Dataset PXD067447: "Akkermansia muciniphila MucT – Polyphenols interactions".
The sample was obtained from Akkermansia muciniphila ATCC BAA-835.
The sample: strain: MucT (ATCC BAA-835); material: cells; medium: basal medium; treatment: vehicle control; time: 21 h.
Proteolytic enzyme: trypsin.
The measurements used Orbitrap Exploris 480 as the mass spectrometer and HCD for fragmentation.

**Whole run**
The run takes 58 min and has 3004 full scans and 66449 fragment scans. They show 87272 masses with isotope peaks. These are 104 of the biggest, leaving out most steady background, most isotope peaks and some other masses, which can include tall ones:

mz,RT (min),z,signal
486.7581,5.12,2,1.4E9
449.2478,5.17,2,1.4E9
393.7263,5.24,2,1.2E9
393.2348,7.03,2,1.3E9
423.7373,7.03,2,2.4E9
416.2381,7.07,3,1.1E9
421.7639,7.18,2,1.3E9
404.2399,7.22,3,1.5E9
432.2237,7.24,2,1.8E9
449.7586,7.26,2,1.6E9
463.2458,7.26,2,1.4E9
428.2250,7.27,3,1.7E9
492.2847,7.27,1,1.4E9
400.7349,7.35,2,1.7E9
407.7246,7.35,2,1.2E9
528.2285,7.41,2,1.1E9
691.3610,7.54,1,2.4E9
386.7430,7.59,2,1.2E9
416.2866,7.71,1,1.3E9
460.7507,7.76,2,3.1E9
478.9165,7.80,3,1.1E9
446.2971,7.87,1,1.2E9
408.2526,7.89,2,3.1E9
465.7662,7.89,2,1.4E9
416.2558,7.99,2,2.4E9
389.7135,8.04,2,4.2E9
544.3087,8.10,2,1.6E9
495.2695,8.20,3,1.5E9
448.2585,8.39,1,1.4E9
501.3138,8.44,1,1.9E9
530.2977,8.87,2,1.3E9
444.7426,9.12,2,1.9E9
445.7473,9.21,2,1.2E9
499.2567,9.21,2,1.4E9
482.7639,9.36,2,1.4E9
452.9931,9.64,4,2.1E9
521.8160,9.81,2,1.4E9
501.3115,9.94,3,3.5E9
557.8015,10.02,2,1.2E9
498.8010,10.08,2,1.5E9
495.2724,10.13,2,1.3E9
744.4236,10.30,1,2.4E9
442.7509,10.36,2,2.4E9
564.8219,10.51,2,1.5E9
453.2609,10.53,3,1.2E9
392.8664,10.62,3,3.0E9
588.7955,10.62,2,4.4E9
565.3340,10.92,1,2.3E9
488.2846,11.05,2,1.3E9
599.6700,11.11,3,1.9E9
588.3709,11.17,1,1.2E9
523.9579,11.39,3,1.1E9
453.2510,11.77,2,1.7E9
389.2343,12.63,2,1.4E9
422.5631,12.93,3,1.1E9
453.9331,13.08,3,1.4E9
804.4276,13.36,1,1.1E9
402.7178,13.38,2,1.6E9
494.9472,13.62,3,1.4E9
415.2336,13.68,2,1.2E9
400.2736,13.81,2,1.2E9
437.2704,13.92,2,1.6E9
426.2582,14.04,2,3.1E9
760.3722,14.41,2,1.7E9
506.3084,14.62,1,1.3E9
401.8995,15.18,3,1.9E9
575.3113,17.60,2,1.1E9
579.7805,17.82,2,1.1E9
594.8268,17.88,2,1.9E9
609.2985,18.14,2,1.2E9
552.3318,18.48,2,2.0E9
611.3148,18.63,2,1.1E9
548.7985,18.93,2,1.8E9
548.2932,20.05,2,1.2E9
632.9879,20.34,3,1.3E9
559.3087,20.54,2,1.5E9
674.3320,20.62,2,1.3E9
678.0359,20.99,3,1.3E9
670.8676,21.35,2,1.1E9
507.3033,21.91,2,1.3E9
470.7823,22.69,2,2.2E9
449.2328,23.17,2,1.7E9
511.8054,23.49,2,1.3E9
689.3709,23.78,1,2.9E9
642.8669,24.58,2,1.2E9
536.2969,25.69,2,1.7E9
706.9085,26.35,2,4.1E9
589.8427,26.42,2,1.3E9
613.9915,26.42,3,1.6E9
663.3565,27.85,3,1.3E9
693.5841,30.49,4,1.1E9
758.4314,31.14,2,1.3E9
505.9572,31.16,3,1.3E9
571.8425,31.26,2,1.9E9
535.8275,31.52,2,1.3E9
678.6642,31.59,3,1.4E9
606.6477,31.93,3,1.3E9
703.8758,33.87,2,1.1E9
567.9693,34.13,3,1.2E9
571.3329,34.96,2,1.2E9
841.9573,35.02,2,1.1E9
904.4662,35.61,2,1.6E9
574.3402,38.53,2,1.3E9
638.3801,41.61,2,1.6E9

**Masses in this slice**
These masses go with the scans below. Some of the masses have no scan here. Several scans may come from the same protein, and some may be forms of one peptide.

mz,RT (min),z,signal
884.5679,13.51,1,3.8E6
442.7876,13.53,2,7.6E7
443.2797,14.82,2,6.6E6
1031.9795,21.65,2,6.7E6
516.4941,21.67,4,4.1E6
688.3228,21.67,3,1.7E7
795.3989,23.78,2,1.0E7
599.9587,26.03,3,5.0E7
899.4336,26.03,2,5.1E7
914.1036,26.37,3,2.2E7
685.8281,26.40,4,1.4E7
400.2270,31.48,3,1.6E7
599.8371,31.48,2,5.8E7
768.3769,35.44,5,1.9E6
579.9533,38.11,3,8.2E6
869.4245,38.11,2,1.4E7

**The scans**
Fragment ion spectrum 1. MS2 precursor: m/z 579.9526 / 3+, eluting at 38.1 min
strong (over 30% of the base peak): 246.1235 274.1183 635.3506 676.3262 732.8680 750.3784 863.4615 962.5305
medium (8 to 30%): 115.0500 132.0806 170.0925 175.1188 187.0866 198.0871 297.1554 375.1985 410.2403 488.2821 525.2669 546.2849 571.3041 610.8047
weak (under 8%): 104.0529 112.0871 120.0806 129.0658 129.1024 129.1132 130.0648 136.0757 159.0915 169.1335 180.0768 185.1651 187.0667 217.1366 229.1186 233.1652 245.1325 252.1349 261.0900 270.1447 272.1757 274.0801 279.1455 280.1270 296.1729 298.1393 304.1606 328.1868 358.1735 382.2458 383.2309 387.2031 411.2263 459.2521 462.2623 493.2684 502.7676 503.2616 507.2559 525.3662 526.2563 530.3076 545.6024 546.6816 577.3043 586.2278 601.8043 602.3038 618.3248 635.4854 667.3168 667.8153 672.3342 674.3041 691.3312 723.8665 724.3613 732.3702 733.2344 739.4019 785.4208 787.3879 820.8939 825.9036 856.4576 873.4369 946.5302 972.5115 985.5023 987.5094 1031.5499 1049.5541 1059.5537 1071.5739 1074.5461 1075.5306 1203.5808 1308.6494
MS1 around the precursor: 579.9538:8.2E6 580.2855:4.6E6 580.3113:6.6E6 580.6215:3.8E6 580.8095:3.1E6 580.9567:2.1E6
Fragment ions:
imm. M 104.0529
imm. R-17 112.0871
imm. R 129.1132
imm. W 159.0915
y1 175.1188
LM-28 internal 217.1366
LM internal 245.1325
a2 246.1235
ME internal 261.0900
b2 274.1183
b3 387.2031
y7^2 459.2521
y3 462.2623
y8^2 502.7676
y9^2 546.2849
y10-18^2 601.8043
y10-18^2+i 602.3038
y10^2 610.8047
y11-18^2 667.3168
y11-17^2 667.8153
y5-17 674.3041
y11^2 676.3262
y5 691.3312
y12-18^2 723.8665
y12-17^2 724.3613
y12^2 732.8680
y6-17 787.3879
y13^2 825.9036
y8-17 987.5094
y9-17 1074.5461
y10-17 1203.5808
Top hit: SWLMESSLLNDMRR
Probability correct: 99%
Next best: n/a
Source protein: Tetratricopeptide repeat protein (Amuc_1744, B2UMK6)

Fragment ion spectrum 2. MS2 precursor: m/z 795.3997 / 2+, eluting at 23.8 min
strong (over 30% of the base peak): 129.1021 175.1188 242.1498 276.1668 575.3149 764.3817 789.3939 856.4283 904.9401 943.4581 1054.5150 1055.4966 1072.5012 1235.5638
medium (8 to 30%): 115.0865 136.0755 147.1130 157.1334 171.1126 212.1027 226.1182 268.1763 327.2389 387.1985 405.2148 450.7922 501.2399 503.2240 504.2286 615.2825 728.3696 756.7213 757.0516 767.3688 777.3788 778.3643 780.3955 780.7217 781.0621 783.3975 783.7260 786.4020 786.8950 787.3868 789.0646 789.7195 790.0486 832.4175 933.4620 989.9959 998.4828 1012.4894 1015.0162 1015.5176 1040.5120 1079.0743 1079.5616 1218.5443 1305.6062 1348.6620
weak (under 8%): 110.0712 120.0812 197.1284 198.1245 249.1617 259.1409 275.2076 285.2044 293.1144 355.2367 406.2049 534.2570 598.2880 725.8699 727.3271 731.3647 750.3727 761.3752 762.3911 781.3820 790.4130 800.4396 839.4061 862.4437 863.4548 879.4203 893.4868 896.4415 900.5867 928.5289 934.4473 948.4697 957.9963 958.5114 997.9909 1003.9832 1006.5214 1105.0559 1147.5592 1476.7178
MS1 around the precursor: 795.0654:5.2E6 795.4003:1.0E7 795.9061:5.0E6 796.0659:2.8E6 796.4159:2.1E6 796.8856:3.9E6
Fragment ions:
imm. Y 136.0755
b2 171.1126
y1 175.1188
b3 242.1498
a4 327.2389
b4 355.2367
y3 387.1985
GAIY internal 405.2148
y4 501.2399
y5 615.2825
y6 728.3696
precursor-18^2 786.4020
precursor-17^2 786.8950
y7-17 839.4061
y7 856.4283
y8 943.4581
y9 1072.5012
y10-17 1218.5443
y10 1235.5638
y11 1348.6620
y13 1476.7178
Top hit: IGAIYESQLNNPDR
Probability correct: 99%
Next best: n/a
Source protein: Tetratricopeptide repeat protein (Amuc_1744, B2UMK6)

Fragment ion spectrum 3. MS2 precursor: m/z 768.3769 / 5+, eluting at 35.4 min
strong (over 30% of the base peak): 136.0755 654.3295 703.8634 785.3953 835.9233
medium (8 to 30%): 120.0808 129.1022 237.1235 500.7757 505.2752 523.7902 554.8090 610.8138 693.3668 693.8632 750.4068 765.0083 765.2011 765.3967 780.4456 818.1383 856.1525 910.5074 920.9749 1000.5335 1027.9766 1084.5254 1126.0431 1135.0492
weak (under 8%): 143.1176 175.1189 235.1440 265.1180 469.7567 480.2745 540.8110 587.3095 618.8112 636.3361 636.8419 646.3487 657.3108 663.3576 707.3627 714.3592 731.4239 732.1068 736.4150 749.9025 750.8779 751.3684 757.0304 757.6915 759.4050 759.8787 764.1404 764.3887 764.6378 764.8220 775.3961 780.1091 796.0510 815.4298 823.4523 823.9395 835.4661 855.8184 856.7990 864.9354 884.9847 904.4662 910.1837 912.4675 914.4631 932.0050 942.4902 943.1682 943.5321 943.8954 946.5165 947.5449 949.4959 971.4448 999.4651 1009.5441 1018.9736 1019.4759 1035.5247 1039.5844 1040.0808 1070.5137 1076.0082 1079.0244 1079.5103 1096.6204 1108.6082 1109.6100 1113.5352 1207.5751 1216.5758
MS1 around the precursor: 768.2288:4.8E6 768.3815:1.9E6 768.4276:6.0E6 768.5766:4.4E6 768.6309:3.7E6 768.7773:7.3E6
Fragment ions: -
Top hit: unidentified

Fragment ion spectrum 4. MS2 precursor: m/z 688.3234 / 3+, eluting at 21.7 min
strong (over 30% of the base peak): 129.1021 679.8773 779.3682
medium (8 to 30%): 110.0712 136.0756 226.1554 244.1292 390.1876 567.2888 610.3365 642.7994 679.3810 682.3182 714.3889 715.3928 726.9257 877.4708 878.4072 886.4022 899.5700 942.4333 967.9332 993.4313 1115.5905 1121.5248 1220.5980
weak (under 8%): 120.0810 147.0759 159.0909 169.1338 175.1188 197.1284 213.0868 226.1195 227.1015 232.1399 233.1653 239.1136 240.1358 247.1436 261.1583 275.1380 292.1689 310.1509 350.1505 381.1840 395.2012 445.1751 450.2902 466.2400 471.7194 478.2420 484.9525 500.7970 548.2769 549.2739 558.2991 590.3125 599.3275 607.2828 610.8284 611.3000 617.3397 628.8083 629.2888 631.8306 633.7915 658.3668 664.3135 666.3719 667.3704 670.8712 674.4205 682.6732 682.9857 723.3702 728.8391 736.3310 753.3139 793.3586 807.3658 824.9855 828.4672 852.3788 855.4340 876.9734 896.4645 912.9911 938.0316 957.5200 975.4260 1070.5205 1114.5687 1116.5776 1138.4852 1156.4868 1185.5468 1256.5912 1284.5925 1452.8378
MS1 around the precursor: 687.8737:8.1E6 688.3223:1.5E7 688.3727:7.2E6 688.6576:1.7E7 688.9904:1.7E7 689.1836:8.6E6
Fragment ions:
imm. Y 136.0756
imm. W 159.0909
y1 175.1188
PD internal 213.0868
y2 232.1399
DK internal 244.1292
b2-17 275.1380
b2 292.1689
YW internal 350.1505
y7-18^2 381.1840
y7^2 390.1876
y3 395.2012
WEE internal 445.1751
y4 466.2400
y8^2 471.7194
b3 478.2420
y5-18 549.2739
y5 567.2888
b4 607.2828
b10-18^2 633.7915
b10^2 642.7994
y12^2 664.3135
y6 682.3182
y13^2 728.8391
b5 736.3310
y7 779.3682
y14^2 793.3586
b6 807.3658
b7 878.4072
y15^2 886.4022
y8 942.4333
y16^2 967.9332
b8-18 975.4260
b8 993.4313
y9 1070.5205
b9 1121.5248
y10 1185.5468
y11 1256.5912
b10 1284.5925
Top hit: KYWEEAADKYPDTAYGR
Probability correct: 99%
Next best: n/a
Source protein: Tetratricopeptide repeat protein (Amuc_1744, B2UMK6)

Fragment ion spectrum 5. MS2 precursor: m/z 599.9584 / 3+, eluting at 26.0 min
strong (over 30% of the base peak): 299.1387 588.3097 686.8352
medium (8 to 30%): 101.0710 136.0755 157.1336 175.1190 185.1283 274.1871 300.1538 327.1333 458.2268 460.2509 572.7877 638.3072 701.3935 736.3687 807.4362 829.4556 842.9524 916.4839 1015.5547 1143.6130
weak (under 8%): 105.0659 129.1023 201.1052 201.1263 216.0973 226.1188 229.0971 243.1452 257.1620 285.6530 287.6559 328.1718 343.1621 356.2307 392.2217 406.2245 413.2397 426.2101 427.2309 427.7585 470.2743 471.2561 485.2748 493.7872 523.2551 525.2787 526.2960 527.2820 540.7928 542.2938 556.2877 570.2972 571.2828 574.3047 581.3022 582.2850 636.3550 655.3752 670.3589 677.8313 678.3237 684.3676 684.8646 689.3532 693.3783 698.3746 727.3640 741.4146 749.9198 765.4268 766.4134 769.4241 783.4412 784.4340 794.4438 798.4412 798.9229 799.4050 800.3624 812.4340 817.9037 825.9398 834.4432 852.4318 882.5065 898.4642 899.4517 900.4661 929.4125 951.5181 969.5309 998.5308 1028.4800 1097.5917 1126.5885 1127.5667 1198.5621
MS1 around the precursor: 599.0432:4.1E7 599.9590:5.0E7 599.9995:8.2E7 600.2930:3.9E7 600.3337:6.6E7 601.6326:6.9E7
Fragment ions:
imm. Q 101.0710
imm. Y 136.0755
y1 175.1190
y5^2 287.6559
a2 299.1387
b2 327.1333
y12^3 458.2268
b4 523.2551
y10^2 572.7877
y5 574.3047
y11^2 638.3072
y12-18^2 677.8313
y12-17^2 678.3237
y12^2 686.8352
y13-18^2 727.3640
y13^2 736.3687
y7-17 800.3624
y14^2 817.9037
b7 852.4318
y8-17 929.4125
y9-17 1028.4800
Top hit: YYVPMVVEQDGRGER
Probability correct: 99%
Next best: n/a
Source protein: ATP-dependent Clp protease proteolytic subunit (clpP, B2UQZ2)

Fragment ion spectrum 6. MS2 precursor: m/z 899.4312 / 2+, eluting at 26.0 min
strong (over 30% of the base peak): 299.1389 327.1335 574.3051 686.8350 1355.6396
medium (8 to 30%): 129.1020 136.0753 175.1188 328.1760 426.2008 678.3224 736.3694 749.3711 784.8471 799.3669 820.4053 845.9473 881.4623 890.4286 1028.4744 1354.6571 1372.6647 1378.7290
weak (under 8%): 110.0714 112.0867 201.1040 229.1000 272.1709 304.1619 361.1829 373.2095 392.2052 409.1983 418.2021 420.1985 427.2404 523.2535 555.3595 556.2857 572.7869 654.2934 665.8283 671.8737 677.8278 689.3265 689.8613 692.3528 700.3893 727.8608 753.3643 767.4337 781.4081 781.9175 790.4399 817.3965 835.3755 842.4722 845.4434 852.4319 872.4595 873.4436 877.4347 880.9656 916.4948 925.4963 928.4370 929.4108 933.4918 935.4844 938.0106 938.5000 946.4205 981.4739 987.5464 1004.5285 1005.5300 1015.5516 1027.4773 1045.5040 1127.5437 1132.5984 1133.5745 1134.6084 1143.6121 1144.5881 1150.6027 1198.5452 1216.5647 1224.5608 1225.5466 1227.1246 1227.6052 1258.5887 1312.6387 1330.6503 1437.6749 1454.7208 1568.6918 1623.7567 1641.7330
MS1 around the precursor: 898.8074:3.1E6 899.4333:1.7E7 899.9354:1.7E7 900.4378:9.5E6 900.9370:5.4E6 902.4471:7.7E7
Same neutral mass as scan 5, in a different charge state and at about the same time. Shared peaks include scan 5's b2, b4, b7, y1, y5, y10^2, y12^2 and y13^2.
Fragment ions:
imm. R-17 112.0867
imm. Y 136.0753
y1 175.1188
PM-28 internal 201.1040
PM internal 229.1000
a2 299.1389
y2 304.1619
b2 327.1335
y3 361.1829
y7^2 409.1983
b3 426.2008
VPMV internal 427.2404
b4 523.2535
y10^2 572.7869
y5 574.3051
b5 654.2934
y12-18^2 677.8278
y12-17^2 678.3224
y12^2 686.8350
y6 689.3265
y13-17^2 727.8608
y13^2 736.3694
b6 753.3643
y7 817.3965
b7 852.4319
precursor-18^2 890.4286
y8-17 929.4108
b8 981.4739
y9-17 1028.4744
y9 1045.5040
y10-17 1127.5437
b10 1224.5608
y11-17 1258.5887
y12-18 1354.6571
y12-17 1355.6396
y12 1372.6647
b12 1437.6749
b14 1623.7567
Top hit: YYVPMVVEQDGRGER
Probability correct: 99%
Next best: n/a
Source protein: ATP-dependent Clp protease proteolytic subunit (clpP, B2UQZ2)

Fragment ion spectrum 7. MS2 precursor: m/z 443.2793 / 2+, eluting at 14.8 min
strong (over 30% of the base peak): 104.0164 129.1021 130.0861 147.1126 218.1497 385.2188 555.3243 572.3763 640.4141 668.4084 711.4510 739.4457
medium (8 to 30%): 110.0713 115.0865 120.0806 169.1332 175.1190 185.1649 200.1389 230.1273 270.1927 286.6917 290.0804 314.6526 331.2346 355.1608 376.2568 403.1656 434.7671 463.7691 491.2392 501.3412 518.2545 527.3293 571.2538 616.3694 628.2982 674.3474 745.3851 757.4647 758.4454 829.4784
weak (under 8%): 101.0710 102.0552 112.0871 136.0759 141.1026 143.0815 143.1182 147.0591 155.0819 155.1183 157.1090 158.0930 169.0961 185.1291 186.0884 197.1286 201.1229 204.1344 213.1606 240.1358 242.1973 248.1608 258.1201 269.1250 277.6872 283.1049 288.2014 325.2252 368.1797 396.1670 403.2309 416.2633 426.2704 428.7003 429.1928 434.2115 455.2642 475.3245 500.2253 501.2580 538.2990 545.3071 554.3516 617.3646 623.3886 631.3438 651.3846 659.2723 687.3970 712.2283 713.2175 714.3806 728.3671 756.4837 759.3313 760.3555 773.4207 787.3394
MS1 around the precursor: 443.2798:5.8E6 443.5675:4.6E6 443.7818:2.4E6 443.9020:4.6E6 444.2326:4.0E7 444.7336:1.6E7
Fragment ions:
imm. R-17 112.0871
y1-18 129.1021
y1-17 130.0861
y1 147.1126
LA internal 185.1291
y2-18 200.1389
y2-17 201.1229
y2 218.1497
a2 242.1973
b2 270.1927
y3 331.2346
b3 385.2188
precursor-17^2 434.7671
y5 501.3412
a5 527.3293
b5-17 538.2990
b5 555.3243
y6 616.3694
a6 640.4141
b6-17 651.3846
b6 668.4084
a7 711.4510
b7 739.4457
Top hit: RLN(deam)GILAK
Probability correct: 98%
Next best: n/a
Source protein: ATP-dependent Clp protease proteolytic subunit (clpP, B2UQZ2)

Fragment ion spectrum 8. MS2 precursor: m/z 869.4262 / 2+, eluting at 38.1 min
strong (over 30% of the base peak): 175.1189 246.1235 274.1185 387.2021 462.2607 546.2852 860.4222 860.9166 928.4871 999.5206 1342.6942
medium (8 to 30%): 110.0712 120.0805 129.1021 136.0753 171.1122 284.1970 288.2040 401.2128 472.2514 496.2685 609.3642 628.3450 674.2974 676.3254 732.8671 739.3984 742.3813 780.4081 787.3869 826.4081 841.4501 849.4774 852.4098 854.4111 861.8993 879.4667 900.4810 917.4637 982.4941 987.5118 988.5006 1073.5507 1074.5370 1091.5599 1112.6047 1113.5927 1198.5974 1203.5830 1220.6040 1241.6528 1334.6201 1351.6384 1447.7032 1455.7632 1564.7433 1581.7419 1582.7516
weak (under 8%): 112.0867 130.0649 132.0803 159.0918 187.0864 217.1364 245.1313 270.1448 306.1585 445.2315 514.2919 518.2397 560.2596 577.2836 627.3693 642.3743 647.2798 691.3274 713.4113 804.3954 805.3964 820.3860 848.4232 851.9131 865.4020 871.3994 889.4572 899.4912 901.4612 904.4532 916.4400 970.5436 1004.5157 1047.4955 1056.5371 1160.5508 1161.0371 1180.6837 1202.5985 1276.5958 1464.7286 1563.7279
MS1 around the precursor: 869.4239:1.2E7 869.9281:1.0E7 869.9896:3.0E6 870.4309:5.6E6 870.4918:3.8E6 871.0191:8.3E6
The same neutral mass as scan 1, at another charge and at about the same time. Recurring here: scan 1's b2, b3, y1, y3, y5, y9^2, y11^2 and y12^2.
Fragment ions:
imm. R-17 112.0867
imm. W 159.0918
y1 175.1189
LM-28 internal 217.1364
LM internal 245.1313
a2 246.1235
b2 274.1185
b3 387.2021
y3-17 445.2315
y3 462.2607
b4 518.2397
y9^2 546.2852
y4-17 560.2596
y4 577.2836
b5 647.2798
y5-17 674.2974
y11^2 676.3254
y5 691.3274
y12^2 732.8671
y6-17 787.3869
precursor-18^2 860.4222
precursor-17^2 860.9166
y7-18 899.4912
y8-17 987.5118
y9-18 1073.5507
y9-17 1074.5370
y9 1091.5599
y10-18 1202.5985
y10-17 1203.5830
y10 1220.6040
b11 1276.5958
y11-17 1334.6201
y11 1351.6384
y12-17 1447.7032
y12 1464.7286
b13 1563.7279
b13+i 1564.7433
Top hit: SWLMESSLLNDMRR
Probability correct: 99%
Next best: n/a
Source protein: Tetratricopeptide repeat protein (Amuc_1744, B2UMK6)
Further peaks fit a co-eluting peptide: GILLTEIASVNGVAPER, charge 2, m/z 870.00; its peaks: b2 171.1122, b3 284.1970, y3 401.2128, y4 472.2514, b6 627.3693, y6 628.3450, y7 742.3813, y8 841.4501, y9 928.4871, y10 999.5206, y11 1112.6047, y12 1241.6528, y13 1342.6942

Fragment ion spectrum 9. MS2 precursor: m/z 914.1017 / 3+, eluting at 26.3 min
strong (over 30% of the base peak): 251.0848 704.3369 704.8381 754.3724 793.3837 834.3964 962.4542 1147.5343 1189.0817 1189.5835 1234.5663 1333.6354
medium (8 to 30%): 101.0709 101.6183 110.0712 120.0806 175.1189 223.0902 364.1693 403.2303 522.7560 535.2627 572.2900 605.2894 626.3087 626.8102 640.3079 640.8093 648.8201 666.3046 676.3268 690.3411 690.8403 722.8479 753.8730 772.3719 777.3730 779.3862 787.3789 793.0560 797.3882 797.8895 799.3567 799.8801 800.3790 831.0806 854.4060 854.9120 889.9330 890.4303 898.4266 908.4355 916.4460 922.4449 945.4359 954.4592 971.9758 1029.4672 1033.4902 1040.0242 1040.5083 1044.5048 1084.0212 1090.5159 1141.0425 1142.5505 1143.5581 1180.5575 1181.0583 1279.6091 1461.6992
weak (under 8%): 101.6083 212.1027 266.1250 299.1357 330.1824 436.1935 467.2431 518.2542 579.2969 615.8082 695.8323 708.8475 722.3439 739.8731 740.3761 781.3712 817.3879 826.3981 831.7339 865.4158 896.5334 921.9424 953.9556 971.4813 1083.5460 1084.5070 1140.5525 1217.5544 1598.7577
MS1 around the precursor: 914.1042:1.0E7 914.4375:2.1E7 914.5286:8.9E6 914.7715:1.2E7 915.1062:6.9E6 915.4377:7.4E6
Fragment ions:
imm. Q 101.0709
imm. H 110.0712
imm. F 120.0806
y1 175.1189
PN internal 212.1027
a2 223.0902
b2 251.0848
HQ internal 266.1250
PNS internal 299.1357
b3 364.1693
y3 403.2303
PNSH internal 436.1935
y4 518.2542
PNSHV internal 535.2627
y5 605.2894
b11^2 640.3079
b11^2+i 640.8093
PNSHVM internal 666.3046
y6 676.3268
b12^2 704.3369
b12^2+i 704.8381
y15-18^2 722.3439
y15-18^2+i 722.8479
b13^2 753.8730
b13^2+i 754.3724
y7 777.3730
b14^2 797.3882
b14^2+i 797.8895
b7 799.3567
y16^2 799.8801
y16^2+i 800.3790
b15-17^2 817.3879
y8 834.3964
b16^2 854.4060
b16^2+i 854.9120
b17^2 889.9330
b17^2+i 890.4303
b8 898.4266
precursor-17^3 908.4355
y18^2 921.9424
y18^2+i 922.4449
y9-17 945.4359
b18^2 953.9556
b18^2+i 954.4592
y9 962.4542
y19^2 971.4813
y19^2+i 971.9758
b9 1029.4672
y10 1033.4902
y11 1090.5159
y22^2 1140.5525
b10 1142.5505
b10+i 1143.5581
y12 1147.5343
y23-17^2 1180.5575
y23-17^2+i 1181.0583
y13 1234.5663
b11 1279.6091
y14 1333.6354
y15 1461.6992
y16 1598.7577
Top hit: FCLPNSHVMIHQVSGGAQGTASDVER
Probability correct: 99%
Next best: n/a
Source protein: ATP-dependent Clp protease proteolytic subunit (clpP, B2UQZ2)

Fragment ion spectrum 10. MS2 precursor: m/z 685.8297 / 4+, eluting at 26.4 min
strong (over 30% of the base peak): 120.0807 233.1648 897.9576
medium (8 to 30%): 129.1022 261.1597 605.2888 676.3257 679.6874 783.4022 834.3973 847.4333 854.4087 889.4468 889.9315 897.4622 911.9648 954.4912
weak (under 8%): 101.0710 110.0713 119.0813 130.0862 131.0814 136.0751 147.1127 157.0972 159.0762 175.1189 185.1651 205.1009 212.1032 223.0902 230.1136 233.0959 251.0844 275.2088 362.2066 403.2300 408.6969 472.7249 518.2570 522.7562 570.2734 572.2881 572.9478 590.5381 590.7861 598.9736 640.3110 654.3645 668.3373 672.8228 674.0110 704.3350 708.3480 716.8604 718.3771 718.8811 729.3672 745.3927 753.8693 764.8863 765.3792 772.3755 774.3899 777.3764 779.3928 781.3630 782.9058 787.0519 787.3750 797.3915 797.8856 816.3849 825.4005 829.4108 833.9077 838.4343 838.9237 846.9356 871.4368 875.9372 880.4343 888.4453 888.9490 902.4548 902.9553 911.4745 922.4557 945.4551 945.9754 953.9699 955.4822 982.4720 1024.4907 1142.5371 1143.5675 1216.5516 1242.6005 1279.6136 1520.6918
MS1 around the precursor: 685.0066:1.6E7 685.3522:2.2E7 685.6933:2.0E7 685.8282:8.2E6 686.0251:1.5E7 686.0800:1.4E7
Same neutral mass as scan 9, in a different charge state and at about the same time. Shared peaks include that scan's b18^2, y1, y3, y4, y5, y6, y7 and y8.
Fragment ions:
imm. Q 101.0710
imm. H 110.0713
imm. F 120.0807
y1 175.1189
GTA-18 internal 212.1032
a2 223.0902
GTA internal 230.1136
b2 251.0844
y3 403.2300
y8-18^2 408.6969
y9-18^2 472.7249
y4 518.2570
y5 605.2888
b11^2 640.3110
y6 676.3257
b12^2 704.3350
b13^2 753.8693
y7 777.3764
b14^2 797.3915
y8-18 816.3849
y8 834.3973
b16^2 854.4087
b17^2 889.9315
b18-17^2 945.4551
b18^2 953.9699
b19^2 982.4720
b20-17^2 1024.4907
b10 1142.5371
y13-18 1216.5516
b11 1279.6136
Top hit: FCLPNSHVMIHQVSGGAQGTASDVER
Probability correct: 99%
Next best: n/a
Source protein: ATP-dependent Clp protease proteolytic subunit (clpP, B2UQZ2)

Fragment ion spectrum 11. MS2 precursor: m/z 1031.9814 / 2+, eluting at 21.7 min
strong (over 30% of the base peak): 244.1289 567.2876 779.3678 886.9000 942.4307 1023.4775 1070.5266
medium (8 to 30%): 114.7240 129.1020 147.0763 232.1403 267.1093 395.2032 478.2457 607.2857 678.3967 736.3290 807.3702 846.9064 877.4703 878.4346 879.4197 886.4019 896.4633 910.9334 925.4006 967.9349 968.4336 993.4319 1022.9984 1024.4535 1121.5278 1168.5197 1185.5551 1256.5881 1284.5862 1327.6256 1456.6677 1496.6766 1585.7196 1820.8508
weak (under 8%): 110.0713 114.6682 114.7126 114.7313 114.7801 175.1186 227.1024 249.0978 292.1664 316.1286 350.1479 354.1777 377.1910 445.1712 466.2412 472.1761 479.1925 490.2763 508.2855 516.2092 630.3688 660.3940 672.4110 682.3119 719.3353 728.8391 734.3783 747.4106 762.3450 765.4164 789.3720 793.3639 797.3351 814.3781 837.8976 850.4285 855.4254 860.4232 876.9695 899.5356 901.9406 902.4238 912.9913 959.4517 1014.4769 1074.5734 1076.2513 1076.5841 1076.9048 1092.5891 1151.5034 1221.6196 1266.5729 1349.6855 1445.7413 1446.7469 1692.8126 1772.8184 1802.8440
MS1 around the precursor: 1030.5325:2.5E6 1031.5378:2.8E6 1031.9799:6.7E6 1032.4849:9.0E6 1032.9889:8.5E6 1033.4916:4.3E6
The same neutral mass as scan 4, in a different charge state and at about the same time. Shared peaks include scan 4's y8, y9, y10, y11, y13^2, y14^2, y15^2 and y16^2.
Fragment ions:
y1 175.1186
y2 232.1403
DK internal 244.1289
b2 292.1664
WE internal 316.1286
YW internal 350.1479
y3-18 377.1910
y3 395.2032
WEE internal 445.1712
y4 466.2412
b3 478.2457
YWE internal 479.1925
WEEA internal 516.2092
y5 567.2876
b4 607.2857
y6 682.3119
y13^2 728.8391
b5 736.3290
y7-17 762.3450
y7 779.3678
y14^2 793.3639
b6 807.3702
y15^2 886.4019
y15^2+i 886.9000
y8-17 925.4006
y8 942.4307
y16^2 967.9349
y16^2+i 968.4336
b8 993.4319
precursor-17^2 1023.4775
y9 1070.5266
b9 1121.5278
y10-17 1168.5197
y10 1185.5551
y11 1256.5881
b10-18 1266.5729
b10 1284.5862
y12 1327.6256
y13 1456.6677
b12 1496.6766
y14 1585.7196
Top hit: KYWEEAADKYPDTAYGR
Probability correct: 99%
Next best: n/a
Source protein: Tetratricopeptide repeat protein (Amuc_1744, B2UMK6)

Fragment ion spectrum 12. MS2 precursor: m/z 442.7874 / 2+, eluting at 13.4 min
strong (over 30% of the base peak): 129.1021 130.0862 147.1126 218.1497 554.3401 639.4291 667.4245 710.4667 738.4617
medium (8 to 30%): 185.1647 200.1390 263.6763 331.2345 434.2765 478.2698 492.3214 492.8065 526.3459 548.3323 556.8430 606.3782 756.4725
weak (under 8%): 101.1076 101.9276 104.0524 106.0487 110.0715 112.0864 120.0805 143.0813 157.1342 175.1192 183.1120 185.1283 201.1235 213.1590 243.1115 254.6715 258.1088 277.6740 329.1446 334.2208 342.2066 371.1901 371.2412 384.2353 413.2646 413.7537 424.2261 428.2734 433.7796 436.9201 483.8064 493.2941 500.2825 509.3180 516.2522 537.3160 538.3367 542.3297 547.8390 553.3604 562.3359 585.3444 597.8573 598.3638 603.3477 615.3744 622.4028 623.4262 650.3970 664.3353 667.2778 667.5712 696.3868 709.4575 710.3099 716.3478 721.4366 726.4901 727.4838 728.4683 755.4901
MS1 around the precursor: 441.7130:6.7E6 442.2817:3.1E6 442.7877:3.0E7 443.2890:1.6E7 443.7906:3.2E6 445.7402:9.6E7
Against scan 7, the neutral mass is about 0.98 Da lighter. The peaks in common include scan 7's y1, y2 and y3. Moved by the same mass: scan 7's b3 to 384.2353, b5 to 554.3401, b6 to 667.4245, b7 to 738.4617.
Fragment ions:
imm. K 101.1076
imm. R-17 112.0864
y1-18 129.1021
y1-17 130.0862
y1 147.1126
LA-28 internal 157.1342
LA internal 185.1283
y2-18 200.1390
y2-17 201.1235
y2 218.1497
b5^2 277.6740
y3 331.2345
b3 384.2353
b4-17 424.2261
precursor-18^2 433.7796
precursor-17^2 434.2765
a5 526.3459
b5-17 537.3160
b5 554.3401
a6 639.4291
b6-17 650.3970
b6 667.4245
a7 710.4667
b7-17 721.4366
y7 728.4683
b7 738.4617
Top hit: RLNGILAK
Probability correct: 99%
Next best: n/a
Source protein: ATP-dependent Clp protease proteolytic subunit (clpP, B2UQZ2)

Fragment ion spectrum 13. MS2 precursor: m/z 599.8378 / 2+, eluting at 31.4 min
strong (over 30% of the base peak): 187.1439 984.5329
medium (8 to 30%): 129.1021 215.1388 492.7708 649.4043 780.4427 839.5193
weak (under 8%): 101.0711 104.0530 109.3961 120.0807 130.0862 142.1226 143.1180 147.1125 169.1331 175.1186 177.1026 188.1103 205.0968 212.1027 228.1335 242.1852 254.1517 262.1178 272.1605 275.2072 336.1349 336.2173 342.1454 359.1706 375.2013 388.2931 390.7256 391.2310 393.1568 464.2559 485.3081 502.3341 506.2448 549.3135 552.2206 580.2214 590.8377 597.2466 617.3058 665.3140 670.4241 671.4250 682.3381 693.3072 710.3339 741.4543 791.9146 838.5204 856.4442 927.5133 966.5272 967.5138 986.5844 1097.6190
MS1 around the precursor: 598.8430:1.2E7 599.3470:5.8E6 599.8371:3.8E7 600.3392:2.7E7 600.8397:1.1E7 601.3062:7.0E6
Fragment ions:
imm. M 104.0530
imm. F 120.0807
y1-18 129.1021
y1-17 130.0862
y1 147.1125
GF-28 internal 177.1026
a2 187.1439
GF internal 205.0968
b2 215.1388
NL internal 228.1335
LK internal 242.1852
b3-18 254.1517
FN internal 262.1178
b3 272.1605
y2 275.2072
GFM internal 336.1349
FNL internal 375.2013
y3 388.2931
y6^2 390.7256
MFN internal 393.1568
y7^2 464.2559
y4-17 485.3081
y8^2 492.7708
y4 502.3341
MFNL internal 506.2448
y9^2 549.3135
y5 649.4043
y6 780.4427
y7 927.5133
y8-17 967.5138
y8 984.5329
y9 1097.6190
Top hit: TIGFMFNLKK
Probability correct: 99%
Next best: n/a
Source protein: ATP-dependent Clp protease proteolytic subunit (clpP, B2UQZ2)

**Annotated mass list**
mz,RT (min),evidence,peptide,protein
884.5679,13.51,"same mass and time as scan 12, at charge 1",RLNGILAK,clpP
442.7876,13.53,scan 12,RLNGILAK,clpP
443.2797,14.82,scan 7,RLN(deam)GILAK,clpP
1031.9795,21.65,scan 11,KYWEEAADKYPDTAYGR,Tetratricopeptide repeat protein (B2UMK6)
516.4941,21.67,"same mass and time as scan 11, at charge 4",KYWEEAADKYPDTAYGR,Tetratricopeptide repeat protein (B2UMK6)
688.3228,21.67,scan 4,KYWEEAADKYPDTAYGR,Tetratricopeptide repeat protein (B2UMK6)
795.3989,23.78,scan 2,IGAIYESQLNNPDR,Tetratricopeptide repeat protein (B2UMK6)
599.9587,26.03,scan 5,YYVPMVVEQDGRGER,clpP
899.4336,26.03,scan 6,YYVPMVVEQDGRGER,clpP
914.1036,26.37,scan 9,FCLPNSHVMIHQVSGGAQGTASDVER,clpP
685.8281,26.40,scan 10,FCLPNSHVMIHQVSGGAQGTASDVER,clpP
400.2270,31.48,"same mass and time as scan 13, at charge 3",TIGFMFNLKK,clpP
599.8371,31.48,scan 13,TIGFMFNLKK,clpP
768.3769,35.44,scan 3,unknown,-
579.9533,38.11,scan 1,SWLMESSLLNDMRR,Tetratricopeptide repeat protein (B2UMK6)
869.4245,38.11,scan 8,SWLMESSLLNDMRR,Tetratricopeptide repeat protein (B2UMK6)

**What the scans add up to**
- Scans 1, 2, 4, 8 and 11: 3 peptides of Tetratricopeptide repeat protein (Amuc_1744, B2UMK6). These scans cover residues 116-129, 158-171 and 174-190 of its 198 residues.
- Scans 5, 6, 7, 9, 10, 12 and 13: 4 peptides of ATP-dependent Clp protease proteolytic subunit (clpP, B2UQZ2). These scans cover residues 15-29 and 126-169 of its 218 residues.